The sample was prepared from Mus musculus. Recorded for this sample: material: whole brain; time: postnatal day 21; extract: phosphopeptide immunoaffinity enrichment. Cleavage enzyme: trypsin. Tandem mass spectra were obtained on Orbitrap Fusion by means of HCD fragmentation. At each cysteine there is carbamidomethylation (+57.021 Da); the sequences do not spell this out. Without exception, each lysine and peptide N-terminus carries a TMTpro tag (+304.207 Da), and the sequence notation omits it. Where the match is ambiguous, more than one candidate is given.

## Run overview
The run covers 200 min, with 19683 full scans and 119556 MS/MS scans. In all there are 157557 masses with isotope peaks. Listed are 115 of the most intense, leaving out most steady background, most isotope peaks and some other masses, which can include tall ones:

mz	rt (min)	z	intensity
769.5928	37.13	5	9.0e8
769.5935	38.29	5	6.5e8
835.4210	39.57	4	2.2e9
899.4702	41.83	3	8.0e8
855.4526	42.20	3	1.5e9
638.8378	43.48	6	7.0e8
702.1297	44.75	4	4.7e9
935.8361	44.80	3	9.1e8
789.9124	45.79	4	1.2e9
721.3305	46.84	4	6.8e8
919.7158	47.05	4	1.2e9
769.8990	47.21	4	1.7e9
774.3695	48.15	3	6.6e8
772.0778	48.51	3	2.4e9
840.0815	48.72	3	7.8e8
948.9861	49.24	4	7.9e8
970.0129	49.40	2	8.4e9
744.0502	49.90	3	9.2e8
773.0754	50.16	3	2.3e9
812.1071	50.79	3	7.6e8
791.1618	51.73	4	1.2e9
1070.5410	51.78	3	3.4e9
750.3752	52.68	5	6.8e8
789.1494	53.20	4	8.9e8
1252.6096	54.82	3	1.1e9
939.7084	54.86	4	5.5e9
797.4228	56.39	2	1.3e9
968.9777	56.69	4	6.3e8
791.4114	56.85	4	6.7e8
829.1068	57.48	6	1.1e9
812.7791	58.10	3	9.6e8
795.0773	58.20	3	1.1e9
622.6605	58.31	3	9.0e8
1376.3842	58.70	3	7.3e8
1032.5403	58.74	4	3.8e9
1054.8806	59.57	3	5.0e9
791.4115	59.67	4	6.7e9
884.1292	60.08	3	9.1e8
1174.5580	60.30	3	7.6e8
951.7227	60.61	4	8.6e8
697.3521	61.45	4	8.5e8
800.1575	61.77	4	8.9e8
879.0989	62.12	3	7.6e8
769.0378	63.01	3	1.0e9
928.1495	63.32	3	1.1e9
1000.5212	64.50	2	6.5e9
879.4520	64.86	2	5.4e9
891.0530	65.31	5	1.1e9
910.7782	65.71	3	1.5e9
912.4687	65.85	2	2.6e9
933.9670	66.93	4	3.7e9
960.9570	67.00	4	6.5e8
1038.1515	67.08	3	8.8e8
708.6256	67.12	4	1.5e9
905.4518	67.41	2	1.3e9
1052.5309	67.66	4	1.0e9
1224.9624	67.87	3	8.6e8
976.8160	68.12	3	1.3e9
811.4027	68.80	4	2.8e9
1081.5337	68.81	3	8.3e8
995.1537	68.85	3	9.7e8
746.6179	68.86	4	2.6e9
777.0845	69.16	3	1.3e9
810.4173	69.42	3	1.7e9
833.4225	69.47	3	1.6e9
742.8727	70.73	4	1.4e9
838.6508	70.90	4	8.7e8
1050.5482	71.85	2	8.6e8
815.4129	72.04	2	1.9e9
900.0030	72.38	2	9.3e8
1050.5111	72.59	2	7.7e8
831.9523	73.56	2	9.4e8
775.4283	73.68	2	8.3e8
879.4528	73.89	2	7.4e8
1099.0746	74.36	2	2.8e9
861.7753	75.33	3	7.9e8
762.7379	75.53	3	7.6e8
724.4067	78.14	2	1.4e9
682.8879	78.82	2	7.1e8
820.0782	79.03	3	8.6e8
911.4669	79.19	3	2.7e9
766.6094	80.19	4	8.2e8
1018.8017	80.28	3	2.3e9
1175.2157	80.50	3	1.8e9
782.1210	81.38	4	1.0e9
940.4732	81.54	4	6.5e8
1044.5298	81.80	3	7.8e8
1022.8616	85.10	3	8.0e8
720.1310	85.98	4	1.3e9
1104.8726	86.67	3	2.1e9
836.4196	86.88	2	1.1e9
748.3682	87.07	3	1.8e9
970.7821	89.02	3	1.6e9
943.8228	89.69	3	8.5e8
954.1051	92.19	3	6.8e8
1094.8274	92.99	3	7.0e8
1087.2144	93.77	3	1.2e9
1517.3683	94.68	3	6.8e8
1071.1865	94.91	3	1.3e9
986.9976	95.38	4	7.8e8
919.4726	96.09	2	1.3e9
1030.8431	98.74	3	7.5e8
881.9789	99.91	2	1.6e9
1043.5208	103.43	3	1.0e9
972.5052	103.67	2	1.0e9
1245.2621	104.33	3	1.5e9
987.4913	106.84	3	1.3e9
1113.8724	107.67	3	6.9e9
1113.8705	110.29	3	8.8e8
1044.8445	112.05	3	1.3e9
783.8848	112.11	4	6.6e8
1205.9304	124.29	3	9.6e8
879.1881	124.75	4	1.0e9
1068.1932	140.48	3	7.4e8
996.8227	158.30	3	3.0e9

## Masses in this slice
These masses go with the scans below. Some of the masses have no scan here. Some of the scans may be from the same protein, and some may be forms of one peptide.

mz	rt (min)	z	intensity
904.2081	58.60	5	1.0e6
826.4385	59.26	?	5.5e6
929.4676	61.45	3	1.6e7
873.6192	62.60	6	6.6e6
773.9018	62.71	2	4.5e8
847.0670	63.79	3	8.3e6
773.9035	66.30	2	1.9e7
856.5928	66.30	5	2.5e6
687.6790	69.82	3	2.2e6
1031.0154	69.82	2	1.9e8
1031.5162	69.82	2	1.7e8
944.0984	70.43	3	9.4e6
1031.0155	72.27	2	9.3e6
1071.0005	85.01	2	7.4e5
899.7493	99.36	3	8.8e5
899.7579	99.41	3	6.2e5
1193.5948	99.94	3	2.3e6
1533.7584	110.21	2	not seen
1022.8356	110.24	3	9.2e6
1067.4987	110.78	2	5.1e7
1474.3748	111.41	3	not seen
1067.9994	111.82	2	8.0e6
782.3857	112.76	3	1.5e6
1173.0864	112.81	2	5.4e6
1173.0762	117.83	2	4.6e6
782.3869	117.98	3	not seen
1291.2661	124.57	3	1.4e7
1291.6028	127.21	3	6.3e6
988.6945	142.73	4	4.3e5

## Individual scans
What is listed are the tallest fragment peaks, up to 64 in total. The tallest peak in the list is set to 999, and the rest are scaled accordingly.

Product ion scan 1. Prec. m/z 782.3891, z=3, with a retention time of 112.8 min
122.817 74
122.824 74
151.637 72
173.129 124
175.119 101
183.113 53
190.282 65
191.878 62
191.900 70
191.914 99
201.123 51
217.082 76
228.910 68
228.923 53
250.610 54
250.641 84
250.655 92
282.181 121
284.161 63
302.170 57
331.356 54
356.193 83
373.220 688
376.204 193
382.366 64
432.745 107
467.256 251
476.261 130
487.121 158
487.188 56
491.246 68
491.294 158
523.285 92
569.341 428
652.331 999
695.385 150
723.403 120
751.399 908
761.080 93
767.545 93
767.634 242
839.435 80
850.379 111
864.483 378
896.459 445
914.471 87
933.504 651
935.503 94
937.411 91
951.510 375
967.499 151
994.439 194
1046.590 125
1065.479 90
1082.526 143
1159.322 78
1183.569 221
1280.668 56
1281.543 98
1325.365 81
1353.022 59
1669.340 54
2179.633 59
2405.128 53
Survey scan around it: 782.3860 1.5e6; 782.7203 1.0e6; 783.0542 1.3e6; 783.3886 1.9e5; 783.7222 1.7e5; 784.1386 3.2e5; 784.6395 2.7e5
Hits:
  SMEVLSITDAGSGGS[+79.9663]PVPTR, 99%
Protein: Serine/threonine-protein kinase BRSK1 (Brsk1, Q5RJI5)
Assigned peaks: y1 = 175.12 | y3 = 373.22 | y5 = 569.34 | y8 = 850.38 | y9 = 937.41 | y10 = 994.44 | y11 = 1065.48 | y13 = 1281.54 | b2 = 523.29 | b3 = 652.33 | b4 = 751.40 | b5 = 864.48 | b6 = 951.51 | b9 = 1280.67 | y3-NH3 = 356.19 | y7-H3PO4 = 695.39 | y9-H3PO4 = 839.44 | y10-H3PO4 = 896.46 | y11-H3PO4 = 967.50 | y12-H3PO4 = 1082.53 | y13-H3PO4 = 1183.57 | b6-H2O = 933.50 | b7-H2O = 1046.59 | a4 = 723.40 | internal LS-CO = 173.13 | internal LS-H2O = 183.11 | internal LS = 201.12 | internal TD = 217.08 | internal SIT-H2O = 284.16 | internal SIT = 302.17

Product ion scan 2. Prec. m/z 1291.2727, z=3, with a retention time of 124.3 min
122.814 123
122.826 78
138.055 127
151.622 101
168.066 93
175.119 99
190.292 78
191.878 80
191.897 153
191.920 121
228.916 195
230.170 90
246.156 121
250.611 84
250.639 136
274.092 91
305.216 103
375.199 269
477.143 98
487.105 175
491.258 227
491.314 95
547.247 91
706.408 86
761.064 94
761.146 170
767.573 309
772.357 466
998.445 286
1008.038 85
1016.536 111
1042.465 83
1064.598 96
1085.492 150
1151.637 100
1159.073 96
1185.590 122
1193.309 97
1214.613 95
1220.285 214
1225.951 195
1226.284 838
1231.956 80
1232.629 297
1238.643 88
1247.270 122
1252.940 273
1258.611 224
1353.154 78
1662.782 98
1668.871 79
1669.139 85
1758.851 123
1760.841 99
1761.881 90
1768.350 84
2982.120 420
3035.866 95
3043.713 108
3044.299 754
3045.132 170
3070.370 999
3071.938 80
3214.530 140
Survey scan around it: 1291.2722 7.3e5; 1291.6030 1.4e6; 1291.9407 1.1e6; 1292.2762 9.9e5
Hits:
  SVSGASTGLSSS[+79.9663]PLSSPRS[+79.9663]PVFSFSPEPGAGDEAR, 20%
  SVSGASTGLSSSPLSS[+79.9663]PRS[+79.9663]PVFSFSPEPGAGDEAR, 15%
  SVSGASTGLSSS[+79.9663]PLSS[+79.9663]PRSPVFSFSPEPGAGDEAR, 10%
  SVSGASTGLSSSPLSSPRS[+79.9663]PVFS[+79.9663]FSPEPGAGDEAR, 5%
Too few site-determining ions to place the modification firmly.
Protein: Serine/threonine-protein kinase BRSK1 (Brsk1, Q5RJI5), if the peptide is right
Assigned peaks (first sequence): y1 = 175.12 | y2 = 246.16 | y3 = 375.20 | y5 = 547.25 | y8 = 772.36 | y10 = 998.45 | y11 = 1085.49 | y16 = 1662.78 | b2 = 491.31 | b5 = 706.41 | b9 = 1064.60 | b10 = 1151.64 | b11 = 1238.64 | p-H3PO4(3+) = 1258.61 | cleaved tag = 305.22

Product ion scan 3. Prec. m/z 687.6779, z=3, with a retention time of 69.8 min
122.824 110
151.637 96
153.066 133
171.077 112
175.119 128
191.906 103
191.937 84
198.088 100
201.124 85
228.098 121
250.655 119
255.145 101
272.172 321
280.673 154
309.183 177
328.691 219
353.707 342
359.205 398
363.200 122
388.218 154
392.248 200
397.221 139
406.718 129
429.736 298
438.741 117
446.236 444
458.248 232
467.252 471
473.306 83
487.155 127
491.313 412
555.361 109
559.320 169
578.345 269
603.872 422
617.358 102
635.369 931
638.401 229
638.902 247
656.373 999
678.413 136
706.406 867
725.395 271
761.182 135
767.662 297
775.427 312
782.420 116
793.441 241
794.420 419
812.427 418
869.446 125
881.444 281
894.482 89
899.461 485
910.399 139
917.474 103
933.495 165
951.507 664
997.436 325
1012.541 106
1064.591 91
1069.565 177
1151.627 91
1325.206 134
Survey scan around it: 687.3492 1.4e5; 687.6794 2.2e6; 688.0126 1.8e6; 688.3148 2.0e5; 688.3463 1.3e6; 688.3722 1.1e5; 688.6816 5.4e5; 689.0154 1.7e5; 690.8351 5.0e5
Hits:
  SVSGASTGLSSS[+79.9663]PLSSPR, 99%
Protein: Serine/threonine-protein kinase BRSK1 (Brsk1, Q5RJI5)
Assigned peaks: y1 = 175.12 | y2 = 272.17 | y3 = 359.21 | y4 = 446.24 | y5 = 559.32 | y6 = 656.37 | y6(2+) = 328.69 | y8 = 910.40 | y9 = 997.44 | b1 = 392.25 | b2 = 491.31 | b3 = 578.35 | b4 = 635.37 | b5 = 706.41 | b6 = 793.44 | b7 = 894.48 | b8 = 951.51 | b9 = 1064.59 | b10 = 1151.63 | y2-NH3 = 255.15 | y7-H3PO4 = 725.40 | y7-H3PO4(2+) = 363.20 | y8-H3PO4 = 812.43 | y8-H3PO4(2+) = 406.72 | y9-H3PO4 = 899.46 | y10-H3PO4 = 1012.54 | y11-H3PO4 = 1069.57 | b2-H2O = 473.31 | b4-H2O = 617.36 | b6-H2O = 775.43 | b8-H2O = 933.50 | a5 = 678.41 | internal LS = 201.12

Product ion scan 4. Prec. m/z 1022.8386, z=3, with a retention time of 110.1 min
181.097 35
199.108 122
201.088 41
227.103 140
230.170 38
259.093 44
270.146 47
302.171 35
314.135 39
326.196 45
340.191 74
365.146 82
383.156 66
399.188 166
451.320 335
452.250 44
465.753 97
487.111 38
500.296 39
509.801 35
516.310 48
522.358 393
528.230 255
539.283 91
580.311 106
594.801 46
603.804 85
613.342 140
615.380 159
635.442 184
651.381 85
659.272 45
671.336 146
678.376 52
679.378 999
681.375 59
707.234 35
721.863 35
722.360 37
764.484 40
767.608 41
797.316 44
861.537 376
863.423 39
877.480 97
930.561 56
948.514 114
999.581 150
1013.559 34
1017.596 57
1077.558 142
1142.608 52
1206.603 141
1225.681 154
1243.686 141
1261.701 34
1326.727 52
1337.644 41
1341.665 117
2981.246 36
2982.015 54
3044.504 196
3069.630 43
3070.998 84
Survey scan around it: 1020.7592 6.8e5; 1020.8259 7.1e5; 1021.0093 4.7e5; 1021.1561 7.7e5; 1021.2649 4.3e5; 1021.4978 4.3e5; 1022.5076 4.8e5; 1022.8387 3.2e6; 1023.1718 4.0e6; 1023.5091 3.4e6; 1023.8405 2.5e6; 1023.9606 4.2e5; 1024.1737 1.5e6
Hits:
  M[+15.9949]QVPTAEEMSSLTPESS[+79.9663]PELAK, 95%
Protein: Serine/threonine-protein kinase BRSK1 (Brsk1, Q5RJI5)
Assigned peaks: y1 = 451.32 | y2 = 522.36 | y3 = 635.44 | y4 = 764.48 | y5 = 861.54 | y9 = 1341.67 | y9(2+) = 671.34 | y10(2+) = 721.86 | b1 = 452.25 | b2 = 580.31 | b3 = 679.38 | b5 = 877.48 | b6 = 948.51 | b7 = 1077.56 | b8 = 1206.60 | b9 = 1337.64 | y6-H3PO4 = 930.56 | y7-H3PO4 = 1017.60 | y9-H3PO4 = 1243.69 | b2-CH4SO = 516.31 | b3-CH4SO = 615.38 | b7-CH4SO = 1013.56 | b8-CH4SO = 1142.61 | a3 = 651.38 | internal PT-H2O = 181.10 | internal PT = 199.11 | internal AE = 201.09 | internal PE = 227.10 | internal EE = 259.09 | internal PTA = 270.15 | internal SLT = 302.17 | internal PES = 314.14 | internal PTAE = 399.19 | internal PTAEE = 528.23 | internal PTAEEM = 659.27 | internal PESS[+79.9663]PE = 707.23 | y10(2+) iso1 = 722.36

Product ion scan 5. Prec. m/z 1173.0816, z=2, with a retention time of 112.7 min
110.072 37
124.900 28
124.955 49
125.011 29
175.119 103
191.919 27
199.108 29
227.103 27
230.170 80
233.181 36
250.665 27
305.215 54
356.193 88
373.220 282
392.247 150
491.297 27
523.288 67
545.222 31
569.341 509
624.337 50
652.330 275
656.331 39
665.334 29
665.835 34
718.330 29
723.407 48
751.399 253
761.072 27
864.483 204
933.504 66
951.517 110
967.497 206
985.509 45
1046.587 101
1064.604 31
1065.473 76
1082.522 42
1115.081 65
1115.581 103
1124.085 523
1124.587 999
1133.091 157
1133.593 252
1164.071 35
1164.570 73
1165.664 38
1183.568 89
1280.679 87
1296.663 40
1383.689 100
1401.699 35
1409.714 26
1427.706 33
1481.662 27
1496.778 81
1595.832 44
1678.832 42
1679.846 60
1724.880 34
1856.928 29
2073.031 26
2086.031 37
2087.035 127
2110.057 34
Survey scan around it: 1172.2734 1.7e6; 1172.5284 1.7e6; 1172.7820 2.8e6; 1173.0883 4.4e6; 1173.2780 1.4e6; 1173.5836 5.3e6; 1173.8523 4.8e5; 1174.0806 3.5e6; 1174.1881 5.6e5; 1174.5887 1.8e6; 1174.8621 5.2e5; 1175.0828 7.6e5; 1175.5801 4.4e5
Same neutral mass as scan 1, at another charge and at about the same time. The peaks in common include that scan's b4, b5, b6, b9, y1, y3, y5 and y11.
Hits:
  SMEVLSITDAGSGGS[+79.9663]PVPTR, 95%
Protein: Serine/threonine-protein kinase BRSK1 (Brsk1, Q5RJI5)
Assigned peaks: y1 = 175.12 | y3 = 373.22 | y5 = 569.34 | y11 = 1065.47 | y15 = 1481.66 | b1 = 392.25 | b2 = 523.29 | b3 = 652.33 | b4 = 751.40 | b5 = 864.48 | b6 = 951.52 | b7 = 1064.60 | b9 = 1280.68 | y3-NH3 = 356.19 | y6-H2O = 718.33 | y11-H3PO4 = 967.50 | y12-H3PO4 = 1082.52 | y13-H3PO4 = 1183.57 | y14-H3PO4 = 1296.66 | y15-H3PO4 = 1383.69 | y16-H3PO4 = 1496.78 | y17-H3PO4 = 1595.83 | y18-H3PO4 = 1724.88 | b6-H2O = 933.50 | b7-H2O = 1046.59 | b15-H3PO4 = 1678.83 | a3 = 624.34 | a4 = 723.41 | p-H3PO4(2+) = 1124.09 | p-H2O(2+) = 1164.07 | p-NH3(2+) = 1164.57 | internal PT = 199.11 | cleaved tag = 305.22 | p-H3PO4(2+) iso1 = 1124.59 | b15-H3PO4 iso1 = 1679.85

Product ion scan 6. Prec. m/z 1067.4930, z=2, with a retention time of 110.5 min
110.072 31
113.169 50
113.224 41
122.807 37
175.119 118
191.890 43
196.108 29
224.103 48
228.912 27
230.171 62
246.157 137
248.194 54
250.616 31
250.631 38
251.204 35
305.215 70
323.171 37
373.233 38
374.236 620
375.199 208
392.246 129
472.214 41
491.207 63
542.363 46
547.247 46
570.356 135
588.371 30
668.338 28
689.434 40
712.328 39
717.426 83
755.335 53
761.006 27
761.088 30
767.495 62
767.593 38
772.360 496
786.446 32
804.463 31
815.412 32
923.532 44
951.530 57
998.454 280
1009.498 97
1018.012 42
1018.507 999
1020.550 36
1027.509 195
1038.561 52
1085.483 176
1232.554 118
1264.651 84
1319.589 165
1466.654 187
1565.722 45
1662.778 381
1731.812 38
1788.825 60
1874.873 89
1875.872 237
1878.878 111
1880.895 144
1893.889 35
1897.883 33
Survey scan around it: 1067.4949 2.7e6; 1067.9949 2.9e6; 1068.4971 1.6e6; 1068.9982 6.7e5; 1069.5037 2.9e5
Hits:
  S[+79.9663]PVFSFSPEPGAGDEAR, 99%
Protein: Serine/threonine-protein kinase BRSK1 (Brsk1, Q5RJI5)
Assigned peaks: y1 = 175.12 | y2 = 246.16 | y3 = 375.20 | y5 = 547.25 | y8 = 772.36 | y10 = 998.45 | y11 = 1085.48 | y12 = 1232.55 | y13 = 1319.59 | y14 = 1466.65 | y15 = 1565.72 | y16 = 1662.78 | b1 = 472.21 | b3 = 668.34 | b4 = 815.41 | y8-NH3 = 755.34 | b3-H3PO4 = 570.36 | b4-H3PO4 = 717.43 | b5-H3PO4 = 804.46 | b6-H3PO4 = 951.53 | b7-H3PO4 = 1038.56 | b9-H3PO4 = 1264.65 | p-H3PO4(2+) = 1018.51 | cleaved tag = 305.22

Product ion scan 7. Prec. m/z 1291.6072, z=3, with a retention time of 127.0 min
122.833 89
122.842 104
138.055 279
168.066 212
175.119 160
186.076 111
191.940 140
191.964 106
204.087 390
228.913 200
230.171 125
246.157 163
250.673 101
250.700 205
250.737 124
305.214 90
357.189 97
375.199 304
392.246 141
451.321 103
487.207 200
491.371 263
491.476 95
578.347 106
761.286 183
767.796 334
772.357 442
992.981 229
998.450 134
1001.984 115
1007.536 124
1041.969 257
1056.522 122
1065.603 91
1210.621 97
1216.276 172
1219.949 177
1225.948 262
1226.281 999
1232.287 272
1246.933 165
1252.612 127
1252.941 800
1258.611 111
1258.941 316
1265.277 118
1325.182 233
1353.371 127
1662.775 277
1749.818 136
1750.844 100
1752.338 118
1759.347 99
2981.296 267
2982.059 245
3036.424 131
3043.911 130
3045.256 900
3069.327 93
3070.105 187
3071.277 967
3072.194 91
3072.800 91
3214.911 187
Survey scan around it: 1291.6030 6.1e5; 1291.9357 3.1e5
Hits:
  SVSGASTGLSSSPLSS[+79.9663]PRS[+79.9663]PVFSFSPEPGAGDEAR isolated at M+1, 20%
  SVSGAS[+79.9663]TGLSSSPLSSPRS[+79.9663]PVFSFSPEPGAGDEAR isolated at M+1, 15%
  SVSGAST[+79.9663]GLSSSPLSSPRS[+79.9663]PVFSFSPEPGAGDEAR isolated at M+1, 5%
  SVSGAS[+79.9663]TGLSSSPLSS[+79.9663]PRSPVFSFSPEPGAGDEAR isolated at M+1, 5%
Too few site-determining ions to place the modification firmly.
Protein: Serine/threonine-protein kinase BRSK1 (Brsk1, Q5RJI5), if the peptide is right
Assigned peaks (first sequence): y1 = 175.12 | y2 = 246.16 | y3 = 375.20 | y8 = 772.36 | y10 = 998.45 | y16 = 1662.78 | y19(2+) = 1041.97 | b1 = 392.25 | b3 = 578.35 | y3-H2O = 357.19 | y19-H3PO4(2+) = 992.98 | b19-H3PO4(2+) = 1056.52 | p-H3PO4(3+) = 1258.61 | cleaved tag = 305.21 | p-H3PO4(3+) iso1 = 1258.94

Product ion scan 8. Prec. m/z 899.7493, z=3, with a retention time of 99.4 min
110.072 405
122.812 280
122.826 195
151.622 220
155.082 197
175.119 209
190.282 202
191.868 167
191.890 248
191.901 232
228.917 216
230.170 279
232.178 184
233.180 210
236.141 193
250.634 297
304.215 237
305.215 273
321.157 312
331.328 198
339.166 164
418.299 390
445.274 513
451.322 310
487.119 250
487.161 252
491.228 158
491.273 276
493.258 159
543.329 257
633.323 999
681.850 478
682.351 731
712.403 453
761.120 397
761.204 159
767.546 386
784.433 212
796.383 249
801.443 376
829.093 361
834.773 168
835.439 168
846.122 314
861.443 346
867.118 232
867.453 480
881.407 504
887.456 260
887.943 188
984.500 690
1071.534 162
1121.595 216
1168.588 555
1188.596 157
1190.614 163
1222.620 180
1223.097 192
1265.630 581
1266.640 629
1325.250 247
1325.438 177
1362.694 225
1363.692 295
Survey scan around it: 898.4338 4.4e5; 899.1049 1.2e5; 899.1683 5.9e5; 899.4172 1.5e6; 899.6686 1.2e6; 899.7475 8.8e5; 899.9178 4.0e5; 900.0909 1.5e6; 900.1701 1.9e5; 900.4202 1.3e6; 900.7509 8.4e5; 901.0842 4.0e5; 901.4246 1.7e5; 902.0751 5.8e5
Hits:
  AS[+79.9663]PTGTPGTT[+79.9663]PPPSPGGGVGGAAWR, 55%
  AS[+79.9663]PTGT[+79.9663]PGTTPPPSPGGGVGGAAWR, 15%
  AS[+79.9663]PTGTPGT[+79.9663]TPPPSPGGGVGGAAWR, 15%
Too few site-determining ions to place the modification firmly.
Protein: Serine/threonine-protein kinase BRSK1 (Brsk1, Q5RJI5)
Assigned peaks (first sequence): y1 = 175.12 | y10 = 887.46 | y11 = 984.50 | y12 = 1071.53 | y13 = 1168.59 | y14 = 1265.63 | y14(2+) = 633.32 | y15 = 1362.69 | y15(2+) = 681.85 | b2-H3PO4 = 445.27 | b6-H3PO4 = 801.44 | b6-H2O = 881.41 | internal PSPG = 339.17 | cleaved tag = 305.22 | y15(2+) iso1 = 682.35 | y14 iso1 = 1266.64 | y15 iso1 = 1363.69

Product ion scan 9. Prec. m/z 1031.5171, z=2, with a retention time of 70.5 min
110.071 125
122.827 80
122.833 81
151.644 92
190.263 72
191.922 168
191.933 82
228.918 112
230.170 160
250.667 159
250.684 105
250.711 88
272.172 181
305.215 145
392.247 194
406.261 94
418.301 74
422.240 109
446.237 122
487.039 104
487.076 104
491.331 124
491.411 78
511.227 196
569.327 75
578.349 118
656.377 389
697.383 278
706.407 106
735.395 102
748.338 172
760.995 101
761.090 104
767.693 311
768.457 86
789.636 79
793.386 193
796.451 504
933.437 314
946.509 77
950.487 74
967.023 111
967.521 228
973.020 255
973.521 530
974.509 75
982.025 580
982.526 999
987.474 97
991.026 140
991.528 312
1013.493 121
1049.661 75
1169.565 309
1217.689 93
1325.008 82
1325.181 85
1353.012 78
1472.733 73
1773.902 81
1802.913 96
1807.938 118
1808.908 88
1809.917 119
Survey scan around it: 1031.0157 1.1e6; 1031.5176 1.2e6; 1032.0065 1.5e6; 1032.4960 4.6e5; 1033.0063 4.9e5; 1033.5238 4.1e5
Hits:
  SVSGAS[+79.9663]TGLSSSPLSSPR isolated at M+1, 45%
  SVSGASTGLSSS[+79.9663]PLSSPR isolated at M+1, 20%
  SVSGAST[+79.9663]GLSSSPLSSPR isolated at M+1, 15%
  SVSGASTGLS[+79.9663]SSPLSSPR isolated at M+1, 5%
Too few site-determining ions to place the modification firmly.
Protein: Serine/threonine-protein kinase BRSK1 (Brsk1, Q5RJI5)
Assigned peaks (first sequence): y2 = 272.17 | y4 = 446.24 | y6 = 656.38 | b1 = 392.25 | b3 = 578.35 | b5 = 706.41 | y16-H3PO4 = 1472.73 | p-H3PO4(2+) = 982.03 | cleaved tag = 305.22 | p-H3PO4(2+) iso1 = 982.53

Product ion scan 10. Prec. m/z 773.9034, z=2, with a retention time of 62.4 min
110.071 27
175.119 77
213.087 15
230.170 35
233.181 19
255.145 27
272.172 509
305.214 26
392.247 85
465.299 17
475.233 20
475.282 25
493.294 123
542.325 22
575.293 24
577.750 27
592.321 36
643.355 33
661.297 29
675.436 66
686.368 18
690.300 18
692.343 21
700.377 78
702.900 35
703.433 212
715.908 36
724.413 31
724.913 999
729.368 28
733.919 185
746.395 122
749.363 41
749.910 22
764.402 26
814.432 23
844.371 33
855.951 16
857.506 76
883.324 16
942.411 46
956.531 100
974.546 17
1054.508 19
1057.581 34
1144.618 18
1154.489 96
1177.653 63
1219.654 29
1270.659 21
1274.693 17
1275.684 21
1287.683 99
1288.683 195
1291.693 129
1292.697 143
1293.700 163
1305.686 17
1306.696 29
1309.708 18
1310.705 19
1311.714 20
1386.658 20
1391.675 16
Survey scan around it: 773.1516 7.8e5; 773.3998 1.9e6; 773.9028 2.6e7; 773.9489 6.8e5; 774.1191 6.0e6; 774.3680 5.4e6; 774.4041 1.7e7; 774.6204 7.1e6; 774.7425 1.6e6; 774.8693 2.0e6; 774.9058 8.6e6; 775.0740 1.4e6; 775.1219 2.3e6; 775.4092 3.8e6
Hits:
  STPLPGPPGS[+79.9663]PR, 99%
Protein: Serine/threonine-protein kinase BRSK1 (Brsk1, Q5RJI5)
Assigned peaks: y1 = 175.12 | y2 = 272.17 | y6 = 690.30 | y8 = 844.37 | y10 = 1054.51 | b1 = 392.25 | b2 = 493.29 | b4 = 703.43 | b6 = 857.51 | y2-NH3 = 255.15 | y6-H3PO4 = 592.32 | y8-H3PO4 = 746.40 | y10-H3PO4 = 956.53 | y11-H3PO4 = 1057.58 | b2-H2O = 475.28 | b10-H3PO4 = 1177.65 | a2 = 465.30 | a4 = 675.44 | p-H3PO4(2+) = 724.91 | cleaved tag = 305.21

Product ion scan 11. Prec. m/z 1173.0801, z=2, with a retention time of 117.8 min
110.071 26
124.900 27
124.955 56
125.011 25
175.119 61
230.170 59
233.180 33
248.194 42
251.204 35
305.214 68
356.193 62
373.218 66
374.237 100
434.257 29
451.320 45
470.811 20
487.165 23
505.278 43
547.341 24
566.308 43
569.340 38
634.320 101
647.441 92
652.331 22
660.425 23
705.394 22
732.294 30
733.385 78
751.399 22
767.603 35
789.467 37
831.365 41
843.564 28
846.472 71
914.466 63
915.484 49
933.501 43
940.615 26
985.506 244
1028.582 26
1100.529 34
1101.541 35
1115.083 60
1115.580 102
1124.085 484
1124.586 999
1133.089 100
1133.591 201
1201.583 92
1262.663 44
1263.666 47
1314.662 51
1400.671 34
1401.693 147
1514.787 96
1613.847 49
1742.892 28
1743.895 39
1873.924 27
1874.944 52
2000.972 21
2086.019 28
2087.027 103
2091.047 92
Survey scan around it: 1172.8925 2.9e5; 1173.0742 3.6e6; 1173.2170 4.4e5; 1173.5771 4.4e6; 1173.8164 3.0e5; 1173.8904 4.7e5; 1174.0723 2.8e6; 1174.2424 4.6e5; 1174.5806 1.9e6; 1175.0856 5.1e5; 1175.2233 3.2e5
The same neutral mass as scan 1, in a different charge state, but 5 min later. A modification may sit on another residue here, which would move the fragments between the two sites. Shared peaks include scan 1's y1, y3 and y5.
Hits:
  S[+79.9663]MEVLSITDAGSGGSPVPTR, 99%
Protein: Serine/threonine-protein kinase BRSK1 (Brsk1, Q5RJI5)
Assigned peaks: y1 = 175.12 | y3 = 373.22 | y5 = 569.34 | y10 = 914.47 | y11 = 985.51 | y12 = 1100.53 | y13 = 1201.58 | y14 = 1314.66 | y15 = 1401.69 | y16 = 1514.79 | y17 = 1613.85 | y18 = 1742.89 | y19 = 1873.92 | b3 = 732.29 | b4 = 831.37 | y3-NH3 = 356.19 | b2-H3PO4 = 505.28 | b3-H3PO4 = 634.32 | b4-H3PO4 = 733.39 | b5-H3PO4 = 846.47 | b6-H3PO4 = 933.50 | b9-H3PO4 = 1262.66 | b17-H3PO4 = 1874.94 | p-H3PO4(2+) = 1124.09 | cleaved tag = 305.21 | y12 iso1 = 1101.54 | p-H3PO4(2+) iso1 = 1124.59 | b9-H3PO4 iso1 = 1263.67 | y18 iso1 = 1743.90

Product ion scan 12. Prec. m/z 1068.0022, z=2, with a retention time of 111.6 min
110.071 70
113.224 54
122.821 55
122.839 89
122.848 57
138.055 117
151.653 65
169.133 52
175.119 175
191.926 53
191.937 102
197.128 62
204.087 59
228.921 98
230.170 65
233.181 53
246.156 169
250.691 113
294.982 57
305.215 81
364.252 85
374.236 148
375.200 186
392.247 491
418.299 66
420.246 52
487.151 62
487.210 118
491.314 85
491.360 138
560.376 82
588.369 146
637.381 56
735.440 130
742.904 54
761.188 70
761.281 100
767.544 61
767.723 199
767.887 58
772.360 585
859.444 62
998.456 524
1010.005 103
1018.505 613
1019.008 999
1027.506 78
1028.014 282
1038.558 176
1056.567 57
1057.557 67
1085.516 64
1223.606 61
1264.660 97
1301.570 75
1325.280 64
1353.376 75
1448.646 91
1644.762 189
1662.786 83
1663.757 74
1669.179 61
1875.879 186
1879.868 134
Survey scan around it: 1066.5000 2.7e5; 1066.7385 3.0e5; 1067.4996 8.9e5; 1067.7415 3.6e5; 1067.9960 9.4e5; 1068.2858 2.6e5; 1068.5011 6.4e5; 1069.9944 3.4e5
Hits:
  SPVFSFS[+79.9663]PEPGAGDEAR isolated at M+1, 80%
  SPVFS[+79.9663]FSPEPGAGDEAR isolated at M+1, 15%
Too few site-determining ions to place the modification firmly.
Protein: Serine/threonine-protein kinase BRSK1 (Brsk1, Q5RJI5)
Assigned peaks (first sequence): y1 = 175.12 | y2 = 246.16 | y3 = 375.20 | y8 = 772.36 | y10 = 998.46 | b1 = 392.25 | b3 = 588.37 | b4 = 735.44 | b13 = 1644.76 | y13-H3PO4 = 1301.57 | y14-H3PO4 = 1448.65 | b7-H3PO4 = 1038.56 | b9-H3PO4 = 1264.66 | a1 = 364.25 | a3 = 560.38 | p-H3PO4(2+) = 1018.51 | internal PV-CO = 169.13 | internal PV = 197.13 | cleaved tag = 305.22 | p-H3PO4(2+) iso1 = 1019.01

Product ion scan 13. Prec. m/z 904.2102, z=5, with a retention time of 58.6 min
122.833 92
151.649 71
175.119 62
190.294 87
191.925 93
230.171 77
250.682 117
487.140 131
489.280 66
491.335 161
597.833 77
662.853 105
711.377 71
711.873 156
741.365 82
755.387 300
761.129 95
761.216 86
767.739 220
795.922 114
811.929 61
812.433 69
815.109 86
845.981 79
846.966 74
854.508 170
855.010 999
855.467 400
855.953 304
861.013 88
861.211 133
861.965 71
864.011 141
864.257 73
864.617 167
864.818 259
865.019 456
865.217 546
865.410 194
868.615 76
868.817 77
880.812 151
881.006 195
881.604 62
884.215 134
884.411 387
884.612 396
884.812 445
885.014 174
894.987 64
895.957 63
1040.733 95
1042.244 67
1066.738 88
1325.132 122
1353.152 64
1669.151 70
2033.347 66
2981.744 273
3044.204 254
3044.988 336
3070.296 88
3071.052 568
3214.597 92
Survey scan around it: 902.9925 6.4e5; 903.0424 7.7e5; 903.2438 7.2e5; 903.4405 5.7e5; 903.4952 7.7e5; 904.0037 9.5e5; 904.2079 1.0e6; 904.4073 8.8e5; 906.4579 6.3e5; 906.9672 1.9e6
Hits:
  RVNSSAFQEADIVSSKDSGHGDS[+79.9663]EQGDS[+79.9663]DHDVTNR isolated at M+2, 10%
  RVNSSAFQEADIVSSKDS[+79.9663]GHGDSEQGDS[+79.9663]DHDVTNR isolated at M+2, 10%
  RVNSSAFQEADIVSS[+79.9663]KDSGHGDSEQGDS[+79.9663]DHDVTNR isolated at M+2, 5%
  RVNSSAFQEADIVS[+79.9663]SKDSGHGDSEQGDS[+79.9663]DHDVTNR isolated at M+2, 5%
Too few site-determining ions to place the modification firmly.
Protein: MKIAA1400 protein (Pcdh10, Q80TE2), if the peptide is right
Assigned peaks (first sequence): y1 = 175.12 | y4 = 489.28 | y6 = 741.37 | b8(2+) = 597.83 | b11(2+) = 755.39 | b12(2+) = 811.93 | b17(3+) = 815.11 | p-H3PO4(5+) = 884.22 | b12(2+) iso1 = 812.43 | p-H3PO4(5+) iso1 = 884.41 | p-H3PO4(5+) iso2 = 884.61 | p-H3PO4(5+) iso3 = 884.81

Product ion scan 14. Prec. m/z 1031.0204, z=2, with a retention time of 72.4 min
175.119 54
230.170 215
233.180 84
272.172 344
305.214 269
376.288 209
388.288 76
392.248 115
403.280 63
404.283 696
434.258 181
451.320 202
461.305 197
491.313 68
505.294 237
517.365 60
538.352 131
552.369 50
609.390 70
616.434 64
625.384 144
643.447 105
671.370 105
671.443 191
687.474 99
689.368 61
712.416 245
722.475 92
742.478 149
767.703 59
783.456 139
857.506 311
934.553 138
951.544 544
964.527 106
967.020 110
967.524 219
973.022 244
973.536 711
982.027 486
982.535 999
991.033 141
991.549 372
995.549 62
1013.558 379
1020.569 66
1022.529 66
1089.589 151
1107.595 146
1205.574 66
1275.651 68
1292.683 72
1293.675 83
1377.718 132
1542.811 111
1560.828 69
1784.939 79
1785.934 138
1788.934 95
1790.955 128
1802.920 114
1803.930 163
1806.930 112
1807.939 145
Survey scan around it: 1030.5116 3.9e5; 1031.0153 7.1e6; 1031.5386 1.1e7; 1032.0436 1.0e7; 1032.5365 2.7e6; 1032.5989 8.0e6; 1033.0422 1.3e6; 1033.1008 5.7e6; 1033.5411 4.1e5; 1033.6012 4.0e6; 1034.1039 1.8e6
Hits:
  EAPS[+79.9663]PTCPDLGTK, 90%
Assigned peaks: y1 = 451.32 | y2 = 552.37 | y3 = 609.39 | y4 = 722.48 | y6 = 934.55 | y9 = 1292.68 | b1 = 434.26 | b2 = 505.29 | y9-NH3 = 1275.65 | b4-H3PO4 = 671.37 | p-H3PO4(2+) = 982.03 | cleaved tag = 305.21 | p-H3PO4(2+) iso1 = 982.54

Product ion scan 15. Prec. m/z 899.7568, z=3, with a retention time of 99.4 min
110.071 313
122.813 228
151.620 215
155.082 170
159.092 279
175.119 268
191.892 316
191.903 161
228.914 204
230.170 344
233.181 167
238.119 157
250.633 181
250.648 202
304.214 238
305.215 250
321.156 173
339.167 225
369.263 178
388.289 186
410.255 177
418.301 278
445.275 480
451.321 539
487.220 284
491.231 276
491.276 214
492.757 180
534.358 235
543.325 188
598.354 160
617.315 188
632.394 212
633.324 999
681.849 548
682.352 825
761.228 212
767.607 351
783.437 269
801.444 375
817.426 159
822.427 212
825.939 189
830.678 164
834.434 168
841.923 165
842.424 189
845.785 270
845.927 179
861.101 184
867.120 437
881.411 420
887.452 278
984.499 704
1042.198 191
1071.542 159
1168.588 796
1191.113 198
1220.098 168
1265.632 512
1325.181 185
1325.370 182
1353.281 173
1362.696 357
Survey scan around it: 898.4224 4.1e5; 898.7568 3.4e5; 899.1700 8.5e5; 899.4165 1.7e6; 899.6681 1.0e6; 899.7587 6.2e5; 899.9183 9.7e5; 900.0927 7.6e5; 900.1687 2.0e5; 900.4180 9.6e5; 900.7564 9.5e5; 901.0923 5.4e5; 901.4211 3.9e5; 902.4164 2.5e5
Hits:
  AS[+79.9663]PTGTPGTT[+79.9663]PPPSPGGGVGGAAWR, 45%
  AS[+79.9663]PTGT[+79.9663]PGTTPPPSPGGGVGGAAWR, 20%
  AS[+79.9663]PTGTPGT[+79.9663]TPPPSPGGGVGGAAWR, 15%
Too few site-determining ions to place the modification firmly.
Protein: Serine/threonine-protein kinase BRSK1 (Brsk1, Q5RJI5)
Assigned peaks (first sequence): y1 = 175.12 | y6 = 617.32 | y10 = 887.45 | y11 = 984.50 | y11(2+) = 492.76 | y12 = 1071.54 | y13 = 1168.59 | y14 = 1265.63 | y14(2+) = 633.32 | y15 = 1362.70 | y15(2+) = 681.85 | b2-H3PO4 = 445.28 | b6-H3PO4 = 801.44 | b6-H2O = 881.41 | internal PSPG = 339.17 | imm W = 159.09 | cleaved tag = 305.22 | y15(2+) iso1 = 682.35

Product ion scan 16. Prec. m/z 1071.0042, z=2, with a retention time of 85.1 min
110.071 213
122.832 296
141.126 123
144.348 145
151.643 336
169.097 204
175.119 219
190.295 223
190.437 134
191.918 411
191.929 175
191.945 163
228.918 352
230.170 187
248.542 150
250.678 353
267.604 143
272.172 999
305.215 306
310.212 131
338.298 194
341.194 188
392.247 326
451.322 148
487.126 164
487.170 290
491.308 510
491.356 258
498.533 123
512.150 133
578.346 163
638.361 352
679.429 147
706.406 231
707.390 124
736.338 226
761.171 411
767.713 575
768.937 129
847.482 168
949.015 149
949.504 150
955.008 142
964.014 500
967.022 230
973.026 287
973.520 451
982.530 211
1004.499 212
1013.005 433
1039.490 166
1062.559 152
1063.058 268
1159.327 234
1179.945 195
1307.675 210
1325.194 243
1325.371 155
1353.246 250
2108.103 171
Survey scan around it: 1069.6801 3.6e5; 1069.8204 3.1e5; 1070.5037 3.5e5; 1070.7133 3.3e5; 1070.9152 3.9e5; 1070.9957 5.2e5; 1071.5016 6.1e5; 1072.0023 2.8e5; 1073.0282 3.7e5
Hits:
  SVSGASTGLSSS[+79.9663]PLSS[+79.9663]PR, 45%
  SVSGAS[+79.9663]TGLSSSPLSS[+79.9663]PR, 25%
  SVSGAST[+79.9663]GLSSSPLSS[+79.9663]PR, 5%
Too few site-determining ions to place the modification firmly.
Protein: Serine/threonine-protein kinase BRSK1 (Brsk1, Q5RJI5), if the peptide is right
Assigned peaks (first sequence): y1 = 175.12 | y2 = 272.17 | y6 = 736.34 | b1 = 392.25 | b3 = 578.35 | b5 = 706.41 | y3-H3PO4 = 341.19 | y6-H3PO4 = 638.36 | b12-H3PO4 = 1307.68 | cleaved tag = 305.22

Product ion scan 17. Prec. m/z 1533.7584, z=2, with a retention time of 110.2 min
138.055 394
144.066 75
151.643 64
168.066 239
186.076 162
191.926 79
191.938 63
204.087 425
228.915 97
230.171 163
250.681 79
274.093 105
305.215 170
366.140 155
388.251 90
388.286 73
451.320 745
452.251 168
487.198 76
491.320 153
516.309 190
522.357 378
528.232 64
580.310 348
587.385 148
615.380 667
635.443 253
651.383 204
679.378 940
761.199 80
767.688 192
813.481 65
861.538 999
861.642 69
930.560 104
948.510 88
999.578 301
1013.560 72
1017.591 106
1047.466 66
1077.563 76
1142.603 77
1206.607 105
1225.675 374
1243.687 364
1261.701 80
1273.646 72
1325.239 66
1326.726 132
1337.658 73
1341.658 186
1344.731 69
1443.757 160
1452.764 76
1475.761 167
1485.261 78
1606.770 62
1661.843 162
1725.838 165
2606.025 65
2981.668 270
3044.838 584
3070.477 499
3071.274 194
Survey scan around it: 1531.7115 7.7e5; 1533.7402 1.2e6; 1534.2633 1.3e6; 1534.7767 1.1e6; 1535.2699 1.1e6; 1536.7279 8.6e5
Same neutral mass as scan 4, in a different charge state and at about the same time. Recurring here: that scan's b6, b7, b8, y1, y2, y3, y5 and y9.
Hits:
  M[+15.9949]QVPTAEEMSSLTPESS[+79.9663]PELAK, 95%
Protein: Serine/threonine-protein kinase BRSK1 (Brsk1, Q5RJI5)
Assigned peaks: y1 = 451.32 | y2 = 522.36 | y3 = 635.44 | y5 = 861.54 | y9 = 1341.66 | b1 = 452.25 | b2 = 580.31 | b3 = 679.38 | b6 = 948.51 | b7 = 1077.56 | b8 = 1206.61 | b13 = 1725.84 | y6-H3PO4 = 930.56 | y7-H3PO4 = 1017.59 | y9-H3PO4 = 1243.69 | y10-H3PO4 = 1344.73 | b2-CH4SO = 516.31 | b3-CH4SO = 615.38 | b5-CH4SO = 813.48 | b7-CH4SO = 1013.56 | b8-CH4SO = 1142.60 | b9-CH4SO = 1273.65 | b12-H2O = 1606.77 | b13-CH4SO = 1661.84 | a3 = 651.38 | internal PTAEE = 528.23 | cleaved tag = 305.22

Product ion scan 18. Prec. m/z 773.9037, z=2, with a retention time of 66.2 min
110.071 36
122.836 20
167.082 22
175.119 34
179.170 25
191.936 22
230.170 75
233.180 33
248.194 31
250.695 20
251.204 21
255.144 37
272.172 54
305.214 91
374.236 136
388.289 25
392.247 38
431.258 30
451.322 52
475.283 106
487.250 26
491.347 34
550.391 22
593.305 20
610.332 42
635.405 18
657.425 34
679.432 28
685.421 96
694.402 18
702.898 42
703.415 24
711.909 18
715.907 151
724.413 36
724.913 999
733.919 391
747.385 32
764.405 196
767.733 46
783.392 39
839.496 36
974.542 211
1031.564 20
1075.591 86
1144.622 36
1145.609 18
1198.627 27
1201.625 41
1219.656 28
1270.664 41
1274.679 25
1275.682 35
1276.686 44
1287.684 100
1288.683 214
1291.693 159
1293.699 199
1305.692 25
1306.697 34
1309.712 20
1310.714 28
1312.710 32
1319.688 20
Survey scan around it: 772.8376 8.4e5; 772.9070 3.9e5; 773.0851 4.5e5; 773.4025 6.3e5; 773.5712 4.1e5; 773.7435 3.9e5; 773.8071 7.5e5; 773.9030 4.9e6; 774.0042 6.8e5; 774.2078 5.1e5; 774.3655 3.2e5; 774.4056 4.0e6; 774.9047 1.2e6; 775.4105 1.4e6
Hits:
  S[+79.9663]TPLPGPPGSPR, 85%
  ST[+79.9663]PLPGPPGSPR, 15%
Too few site-determining ions to place the modification firmly.
Protein: Serine/threonine-protein kinase BRSK1 (Brsk1, Q5RJI5)
Assigned peaks (first sequence): y1 = 175.12 | y2 = 272.17 | y6 = 610.33 | y8 = 764.41 | y10 = 974.54 | y11 = 1075.59 | b4 = 783.39 | y2-NH3 = 255.14 | y6-NH3 = 593.31 | y8-NH3 = 747.39 | b2-H3PO4 = 475.28 | b4-H3PO4 = 685.42 | b6-H3PO4 = 839.50 | p-H3PO4(2+) = 724.91 | cleaved tag = 305.21

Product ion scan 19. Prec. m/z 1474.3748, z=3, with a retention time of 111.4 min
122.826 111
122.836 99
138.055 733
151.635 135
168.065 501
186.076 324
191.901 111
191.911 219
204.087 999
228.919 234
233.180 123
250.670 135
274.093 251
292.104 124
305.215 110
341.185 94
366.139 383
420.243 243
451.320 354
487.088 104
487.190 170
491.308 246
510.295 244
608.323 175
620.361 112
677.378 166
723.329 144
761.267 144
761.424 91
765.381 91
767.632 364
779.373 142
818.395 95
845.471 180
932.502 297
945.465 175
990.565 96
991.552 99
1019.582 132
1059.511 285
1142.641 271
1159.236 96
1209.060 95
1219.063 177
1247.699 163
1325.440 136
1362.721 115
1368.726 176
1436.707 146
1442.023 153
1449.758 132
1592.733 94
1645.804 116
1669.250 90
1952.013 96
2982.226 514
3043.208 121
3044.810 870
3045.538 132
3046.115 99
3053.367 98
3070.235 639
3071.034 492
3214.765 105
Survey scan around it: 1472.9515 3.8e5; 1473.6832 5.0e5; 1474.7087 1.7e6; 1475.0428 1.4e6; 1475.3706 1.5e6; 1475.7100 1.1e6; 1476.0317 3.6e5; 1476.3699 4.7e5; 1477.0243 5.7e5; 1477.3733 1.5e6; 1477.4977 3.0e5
Hits:
  STDAEHNPCGAIVTGYSDQQPDIISNGSILS[+79.9663]NENK isolated at M+1, 35%
  STDAEHNPCGAIVTGY[+79.9663]SDQQPDIISNGSILSNENK isolated at M+1, 5%
  STDAEHNPCGAIVTGYS[+79.9663]DQQPDIISNGSILSNENK isolated at M+1, 5%
Too few site-determining ions to place the modification firmly.
Protein: MKIAA1400 protein (Pcdh10, Q80TE2), if the peptide is right
Assigned peaks (first sequence): y1 = 451.32 | b3 = 608.32 | b6 = 945.47 | b7 = 1059.51 | b12(2+) = 779.37 | y3-NH3 = 677.38 | y6-H3PO4 = 990.57 | y9-H3PO4 = 1247.70 | cleaved tag = 305.22

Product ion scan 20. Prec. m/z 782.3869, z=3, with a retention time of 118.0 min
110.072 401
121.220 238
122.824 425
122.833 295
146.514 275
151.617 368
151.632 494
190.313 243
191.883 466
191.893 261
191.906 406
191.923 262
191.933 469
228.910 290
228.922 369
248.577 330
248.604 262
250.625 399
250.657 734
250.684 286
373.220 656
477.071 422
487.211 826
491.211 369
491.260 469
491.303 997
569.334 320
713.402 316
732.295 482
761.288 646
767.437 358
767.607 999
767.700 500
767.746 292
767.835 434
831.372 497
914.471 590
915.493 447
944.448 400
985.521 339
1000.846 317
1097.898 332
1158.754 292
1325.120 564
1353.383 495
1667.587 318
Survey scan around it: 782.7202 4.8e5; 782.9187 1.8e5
The same neutral mass as scan 11, in a different charge state and at about the same time. The peaks in common include that scan's b3, b4, y3, y5, y10 and y11.
Hits:
  S[+79.9663]MEVLSITDAGSGGSPVPTR, 90%
Protein: Serine/threonine-protein kinase BRSK1 (Brsk1, Q5RJI5)
Assigned peaks: y3 = 373.22 | y5 = 569.33 | y7 = 713.40 | y10 = 914.47 | y11 = 985.52 | b3 = 732.30 | b4 = 831.37 | b5 = 944.45

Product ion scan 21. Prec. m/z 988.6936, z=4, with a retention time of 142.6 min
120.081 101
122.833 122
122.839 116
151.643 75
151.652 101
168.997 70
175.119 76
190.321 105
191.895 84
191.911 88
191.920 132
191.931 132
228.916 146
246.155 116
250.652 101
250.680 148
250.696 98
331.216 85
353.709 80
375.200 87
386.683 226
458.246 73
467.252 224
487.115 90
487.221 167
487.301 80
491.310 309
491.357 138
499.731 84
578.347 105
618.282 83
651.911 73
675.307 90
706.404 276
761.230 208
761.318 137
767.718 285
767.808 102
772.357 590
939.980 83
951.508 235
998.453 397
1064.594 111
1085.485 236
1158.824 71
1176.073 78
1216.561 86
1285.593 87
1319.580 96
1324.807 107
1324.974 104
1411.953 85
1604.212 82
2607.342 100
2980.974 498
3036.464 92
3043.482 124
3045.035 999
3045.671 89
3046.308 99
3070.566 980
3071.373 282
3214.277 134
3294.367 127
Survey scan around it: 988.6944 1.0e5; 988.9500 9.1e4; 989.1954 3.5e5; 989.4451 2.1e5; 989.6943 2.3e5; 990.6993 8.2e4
Hits:
  SVSGASTGLS[+79.9663]SSPLSS[+79.9663]PRS[+79.9663]PVFSFSPEPGAGDEAR, 15%
  SVSGASTGLS[+79.9663]SS[+79.9663]PLSS[+79.9663]PRSPVFSFSPEPGAGDEAR, 15%
  SVSGASTGLSS[+79.9663]S[+79.9663]PLSS[+79.9663]PRSPVFSFSPEPGAGDEAR, 15%
  SVSGASTGLSS[+79.9663]SPLSS[+79.9663]PRS[+79.9663]PVFSFSPEPGAGDEAR, 15%
Too few site-determining ions to place the modification firmly.
Protein: Serine/threonine-protein kinase BRSK1 (Brsk1, Q5RJI5), if the peptide is right
Assigned peaks (first sequence): y1 = 175.12 | y2 = 246.16 | y3 = 375.20 | y6 = 618.28 | y7 = 675.31 | y8 = 772.36 | y8(2+) = 386.68 | y10 = 998.45 | y10(2+) = 499.73 | y11 = 1085.49 | y13 = 1319.58 | b2 = 491.31 | b3 = 578.35 | b5 = 706.40 | b8 = 951.51 | b9 = 1064.59 | imm F = 120.08

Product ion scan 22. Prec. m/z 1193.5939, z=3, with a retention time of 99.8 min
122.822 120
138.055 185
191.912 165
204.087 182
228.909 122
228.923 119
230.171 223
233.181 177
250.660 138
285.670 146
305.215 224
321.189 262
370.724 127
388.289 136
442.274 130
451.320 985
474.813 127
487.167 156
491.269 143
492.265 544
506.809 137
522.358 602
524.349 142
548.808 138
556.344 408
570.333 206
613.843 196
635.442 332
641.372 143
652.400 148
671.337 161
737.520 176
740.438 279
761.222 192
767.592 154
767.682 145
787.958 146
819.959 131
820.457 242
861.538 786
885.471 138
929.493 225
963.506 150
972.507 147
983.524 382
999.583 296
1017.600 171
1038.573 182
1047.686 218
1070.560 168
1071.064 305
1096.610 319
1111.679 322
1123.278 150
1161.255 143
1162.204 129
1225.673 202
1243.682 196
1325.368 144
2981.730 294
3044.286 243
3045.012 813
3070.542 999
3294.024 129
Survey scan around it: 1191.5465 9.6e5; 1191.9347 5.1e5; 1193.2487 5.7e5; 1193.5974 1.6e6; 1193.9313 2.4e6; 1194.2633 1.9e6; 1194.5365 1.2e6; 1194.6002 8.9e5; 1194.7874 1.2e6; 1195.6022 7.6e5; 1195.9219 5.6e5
Relative to scan 17, the neutral mass is about 512.26 Da heavier. Shared peaks include that scan's y1, y2, y3 and y5.
Hits:
  KM[+15.9949]QVPTAEEMSSLT[+79.9663]PESS[+79.9663]PELAK, 55%
  KM[+15.9949]QVPTAEEMSS[+79.9663]LTPESS[+79.9663]PELAK, 20%
  KM[+15.9949]QVPTAEEMS[+79.9663]SLTPESS[+79.9663]PELAK, 10%
  KM[+15.9949]QVPTAEEMSSLT[+79.9663]PES[+79.9663]SPELAK, 10%
Too few site-determining ions to place the modification firmly.
Protein: Serine/threonine-protein kinase BRSK1 (Brsk1, Q5RJI5)
Assigned peaks (first sequence): y1 = 451.32 | y2 = 522.36 | y3 = 635.44 | y5 = 861.54 | y9(2+) = 671.34 | b1 = 737.52 | b3(2+) = 506.81 | b4 = 1111.68 | b4(2+) = 556.34 | b9(2+) = 819.96 | b10(2+) = 885.47 | b12(2+) = 972.51 | y7-H3PO4 = 1017.60 | y9-H3PO4 = 1243.68 | b4-CH4SO = 1047.69 | b12-H2O(2+) = 963.51 | b14-H3PO4(2+) = 1070.56 | cleaved tag = 305.22 | b9(2+) iso1 = 820.46 | b14-H3PO4(2+) iso1 = 1071.06

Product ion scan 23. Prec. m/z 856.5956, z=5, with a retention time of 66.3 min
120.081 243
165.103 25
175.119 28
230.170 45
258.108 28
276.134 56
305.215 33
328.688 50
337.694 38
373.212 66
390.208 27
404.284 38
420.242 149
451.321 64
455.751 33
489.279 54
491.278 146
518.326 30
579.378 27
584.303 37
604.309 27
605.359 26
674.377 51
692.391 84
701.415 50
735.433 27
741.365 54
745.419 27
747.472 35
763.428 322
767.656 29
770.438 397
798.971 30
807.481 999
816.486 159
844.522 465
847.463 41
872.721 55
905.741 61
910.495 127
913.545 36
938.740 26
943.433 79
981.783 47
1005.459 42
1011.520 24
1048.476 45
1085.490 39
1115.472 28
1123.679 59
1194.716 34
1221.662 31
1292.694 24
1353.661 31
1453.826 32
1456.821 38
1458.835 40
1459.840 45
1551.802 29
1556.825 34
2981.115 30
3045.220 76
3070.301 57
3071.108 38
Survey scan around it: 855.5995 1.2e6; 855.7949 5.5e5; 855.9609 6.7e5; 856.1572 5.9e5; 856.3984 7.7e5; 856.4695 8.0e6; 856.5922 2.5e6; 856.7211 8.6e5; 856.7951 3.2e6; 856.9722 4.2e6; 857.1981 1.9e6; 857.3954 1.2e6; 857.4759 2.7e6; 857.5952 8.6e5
Hits:
  VNSSAFQEADIVSSKDSGHGDS[+79.9663]EQGDSDHDVTNR, 25%
  VNSSAFQEADIVSSKDS[+79.9663]GHGDSEQGDSDHDVTNR, 20%
  VNSSAFQEADIVS[+79.9663]SKDSGHGDSEQGDSDHDVTNR, 20%
  VNSSAFQEADIVSS[+79.9663]KDSGHGDSEQGDSDHDVTNR, 20%
Too few site-determining ions to place the modification firmly.
Protein: MKIAA1400 protein (Pcdh10, Q80TE2)
Assigned peaks (first sequence): y1 = 175.12 | y3 = 390.21 | y4 = 489.28 | y5 = 604.31 | y6 = 741.37 | y8 = 943.43 | y10 = 1115.47 | b1 = 404.28 | b2 = 518.33 | b3 = 605.36 | b4 = 692.39 | b5 = 763.43 | b6 = 910.50 | b10 = 1353.66 | b4-H2O = 674.38 | b5-H2O = 745.42 | a5 = 735.43 | imm F = 120.08 | cleaved tag = 305.22

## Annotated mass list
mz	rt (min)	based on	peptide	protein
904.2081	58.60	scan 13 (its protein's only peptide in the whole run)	RVNSSAFQEADIVSSKDSGHGDS[+79.9663]EQGDS[+79.9663]DHDVTNR isolated at M+2 (only a guess)	Pcdh10, if the peptide is right (rests on one peptide)
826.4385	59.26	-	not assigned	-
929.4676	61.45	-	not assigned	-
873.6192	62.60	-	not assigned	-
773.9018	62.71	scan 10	STPLPGPPGS[+79.9663]PR	Brsk1
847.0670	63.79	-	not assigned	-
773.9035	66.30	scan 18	S[+79.9663]TPLPGPPGSPR (site uncertain)	Brsk1
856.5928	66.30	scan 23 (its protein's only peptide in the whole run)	VNSSAFQEADIVSSKDSGHGDS[+79.9663]EQGDSDHDVTNR (site uncertain)	Pcdh10 (rests on one peptide)
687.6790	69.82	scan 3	SVSGASTGLSSS[+79.9663]PLSSPR	Brsk1
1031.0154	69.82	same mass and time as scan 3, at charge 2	SVSGASTGLSSS[+79.9663]PLSSPR	Brsk1
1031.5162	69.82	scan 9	SVSGAS[+79.9663]TGLSSSPLSSPR isolated at M+1 (site uncertain)	Brsk1
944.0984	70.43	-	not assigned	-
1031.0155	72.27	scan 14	EAPS[+79.9663]PTCPDLGTK	-
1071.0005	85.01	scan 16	SVSGASTGLSSS[+79.9663]PLSS[+79.9663]PR (only a guess)	Brsk1, if the peptide is right
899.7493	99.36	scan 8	AS[+79.9663]PTGTPGTT[+79.9663]PPPSPGGGVGGAAWR (site uncertain)	Brsk1
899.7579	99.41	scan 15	AS[+79.9663]PTGTPGTT[+79.9663]PPPSPGGGVGGAAWR (site uncertain)	Brsk1
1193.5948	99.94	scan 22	KM[+15.9949]QVPTAEEMSSLT[+79.9663]PESS[+79.9663]PELAK (site uncertain)	Brsk1
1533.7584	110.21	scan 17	M[+15.9949]QVPTAEEMSSLTPESS[+79.9663]PELAK	Brsk1
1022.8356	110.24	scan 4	M[+15.9949]QVPTAEEMSSLTPESS[+79.9663]PELAK	Brsk1
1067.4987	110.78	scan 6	S[+79.9663]PVFSFSPEPGAGDEAR	Brsk1
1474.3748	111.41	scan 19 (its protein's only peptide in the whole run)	STDAEHNPCGAIVTGYSDQQPDIISNGSILS[+79.9663]NENK isolated at M+1 (only a guess)	Pcdh10, if the peptide is right (rests on one peptide)
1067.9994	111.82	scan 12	SPVFSFS[+79.9663]PEPGAGDEAR isolated at M+1 (site uncertain)	Brsk1
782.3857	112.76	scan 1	SMEVLSITDAGSGGS[+79.9663]PVPTR	Brsk1
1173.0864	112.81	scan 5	SMEVLSITDAGSGGS[+79.9663]PVPTR	Brsk1
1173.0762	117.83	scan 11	S[+79.9663]MEVLSITDAGSGGSPVPTR	Brsk1
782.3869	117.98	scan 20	S[+79.9663]MEVLSITDAGSGGSPVPTR	Brsk1
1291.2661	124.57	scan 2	SVSGASTGLSSS[+79.9663]PLSSPRS[+79.9663]PVFSFSPEPGAGDEAR (only a guess)	Brsk1, if the peptide is right
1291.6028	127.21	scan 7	SVSGASTGLSSSPLSS[+79.9663]PRS[+79.9663]PVFSFSPEPGAGDEAR isolated at M+1 (only a guess)	Brsk1, if the peptide is right
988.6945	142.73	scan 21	SVSGASTGLS[+79.9663]SSPLSS[+79.9663]PRS[+79.9663]PVFSFSPEPGAGDEAR (only a guess)	Brsk1, if the peptide is right

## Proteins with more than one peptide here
- Scans 1, 3, 4, 5, 6, 8, 9, 10, 11, 12, 15, 17, 18, 20 and 22: 7 peptides of Serine/threonine-protein kinase BRSK1 (Brsk1, Q5RJI5). These scans cover residues 399-418, 432-466, 499-510, 526-550 and 570-592 of its 778 residues. Scans 2, 7, 16 and 21 may belong here too.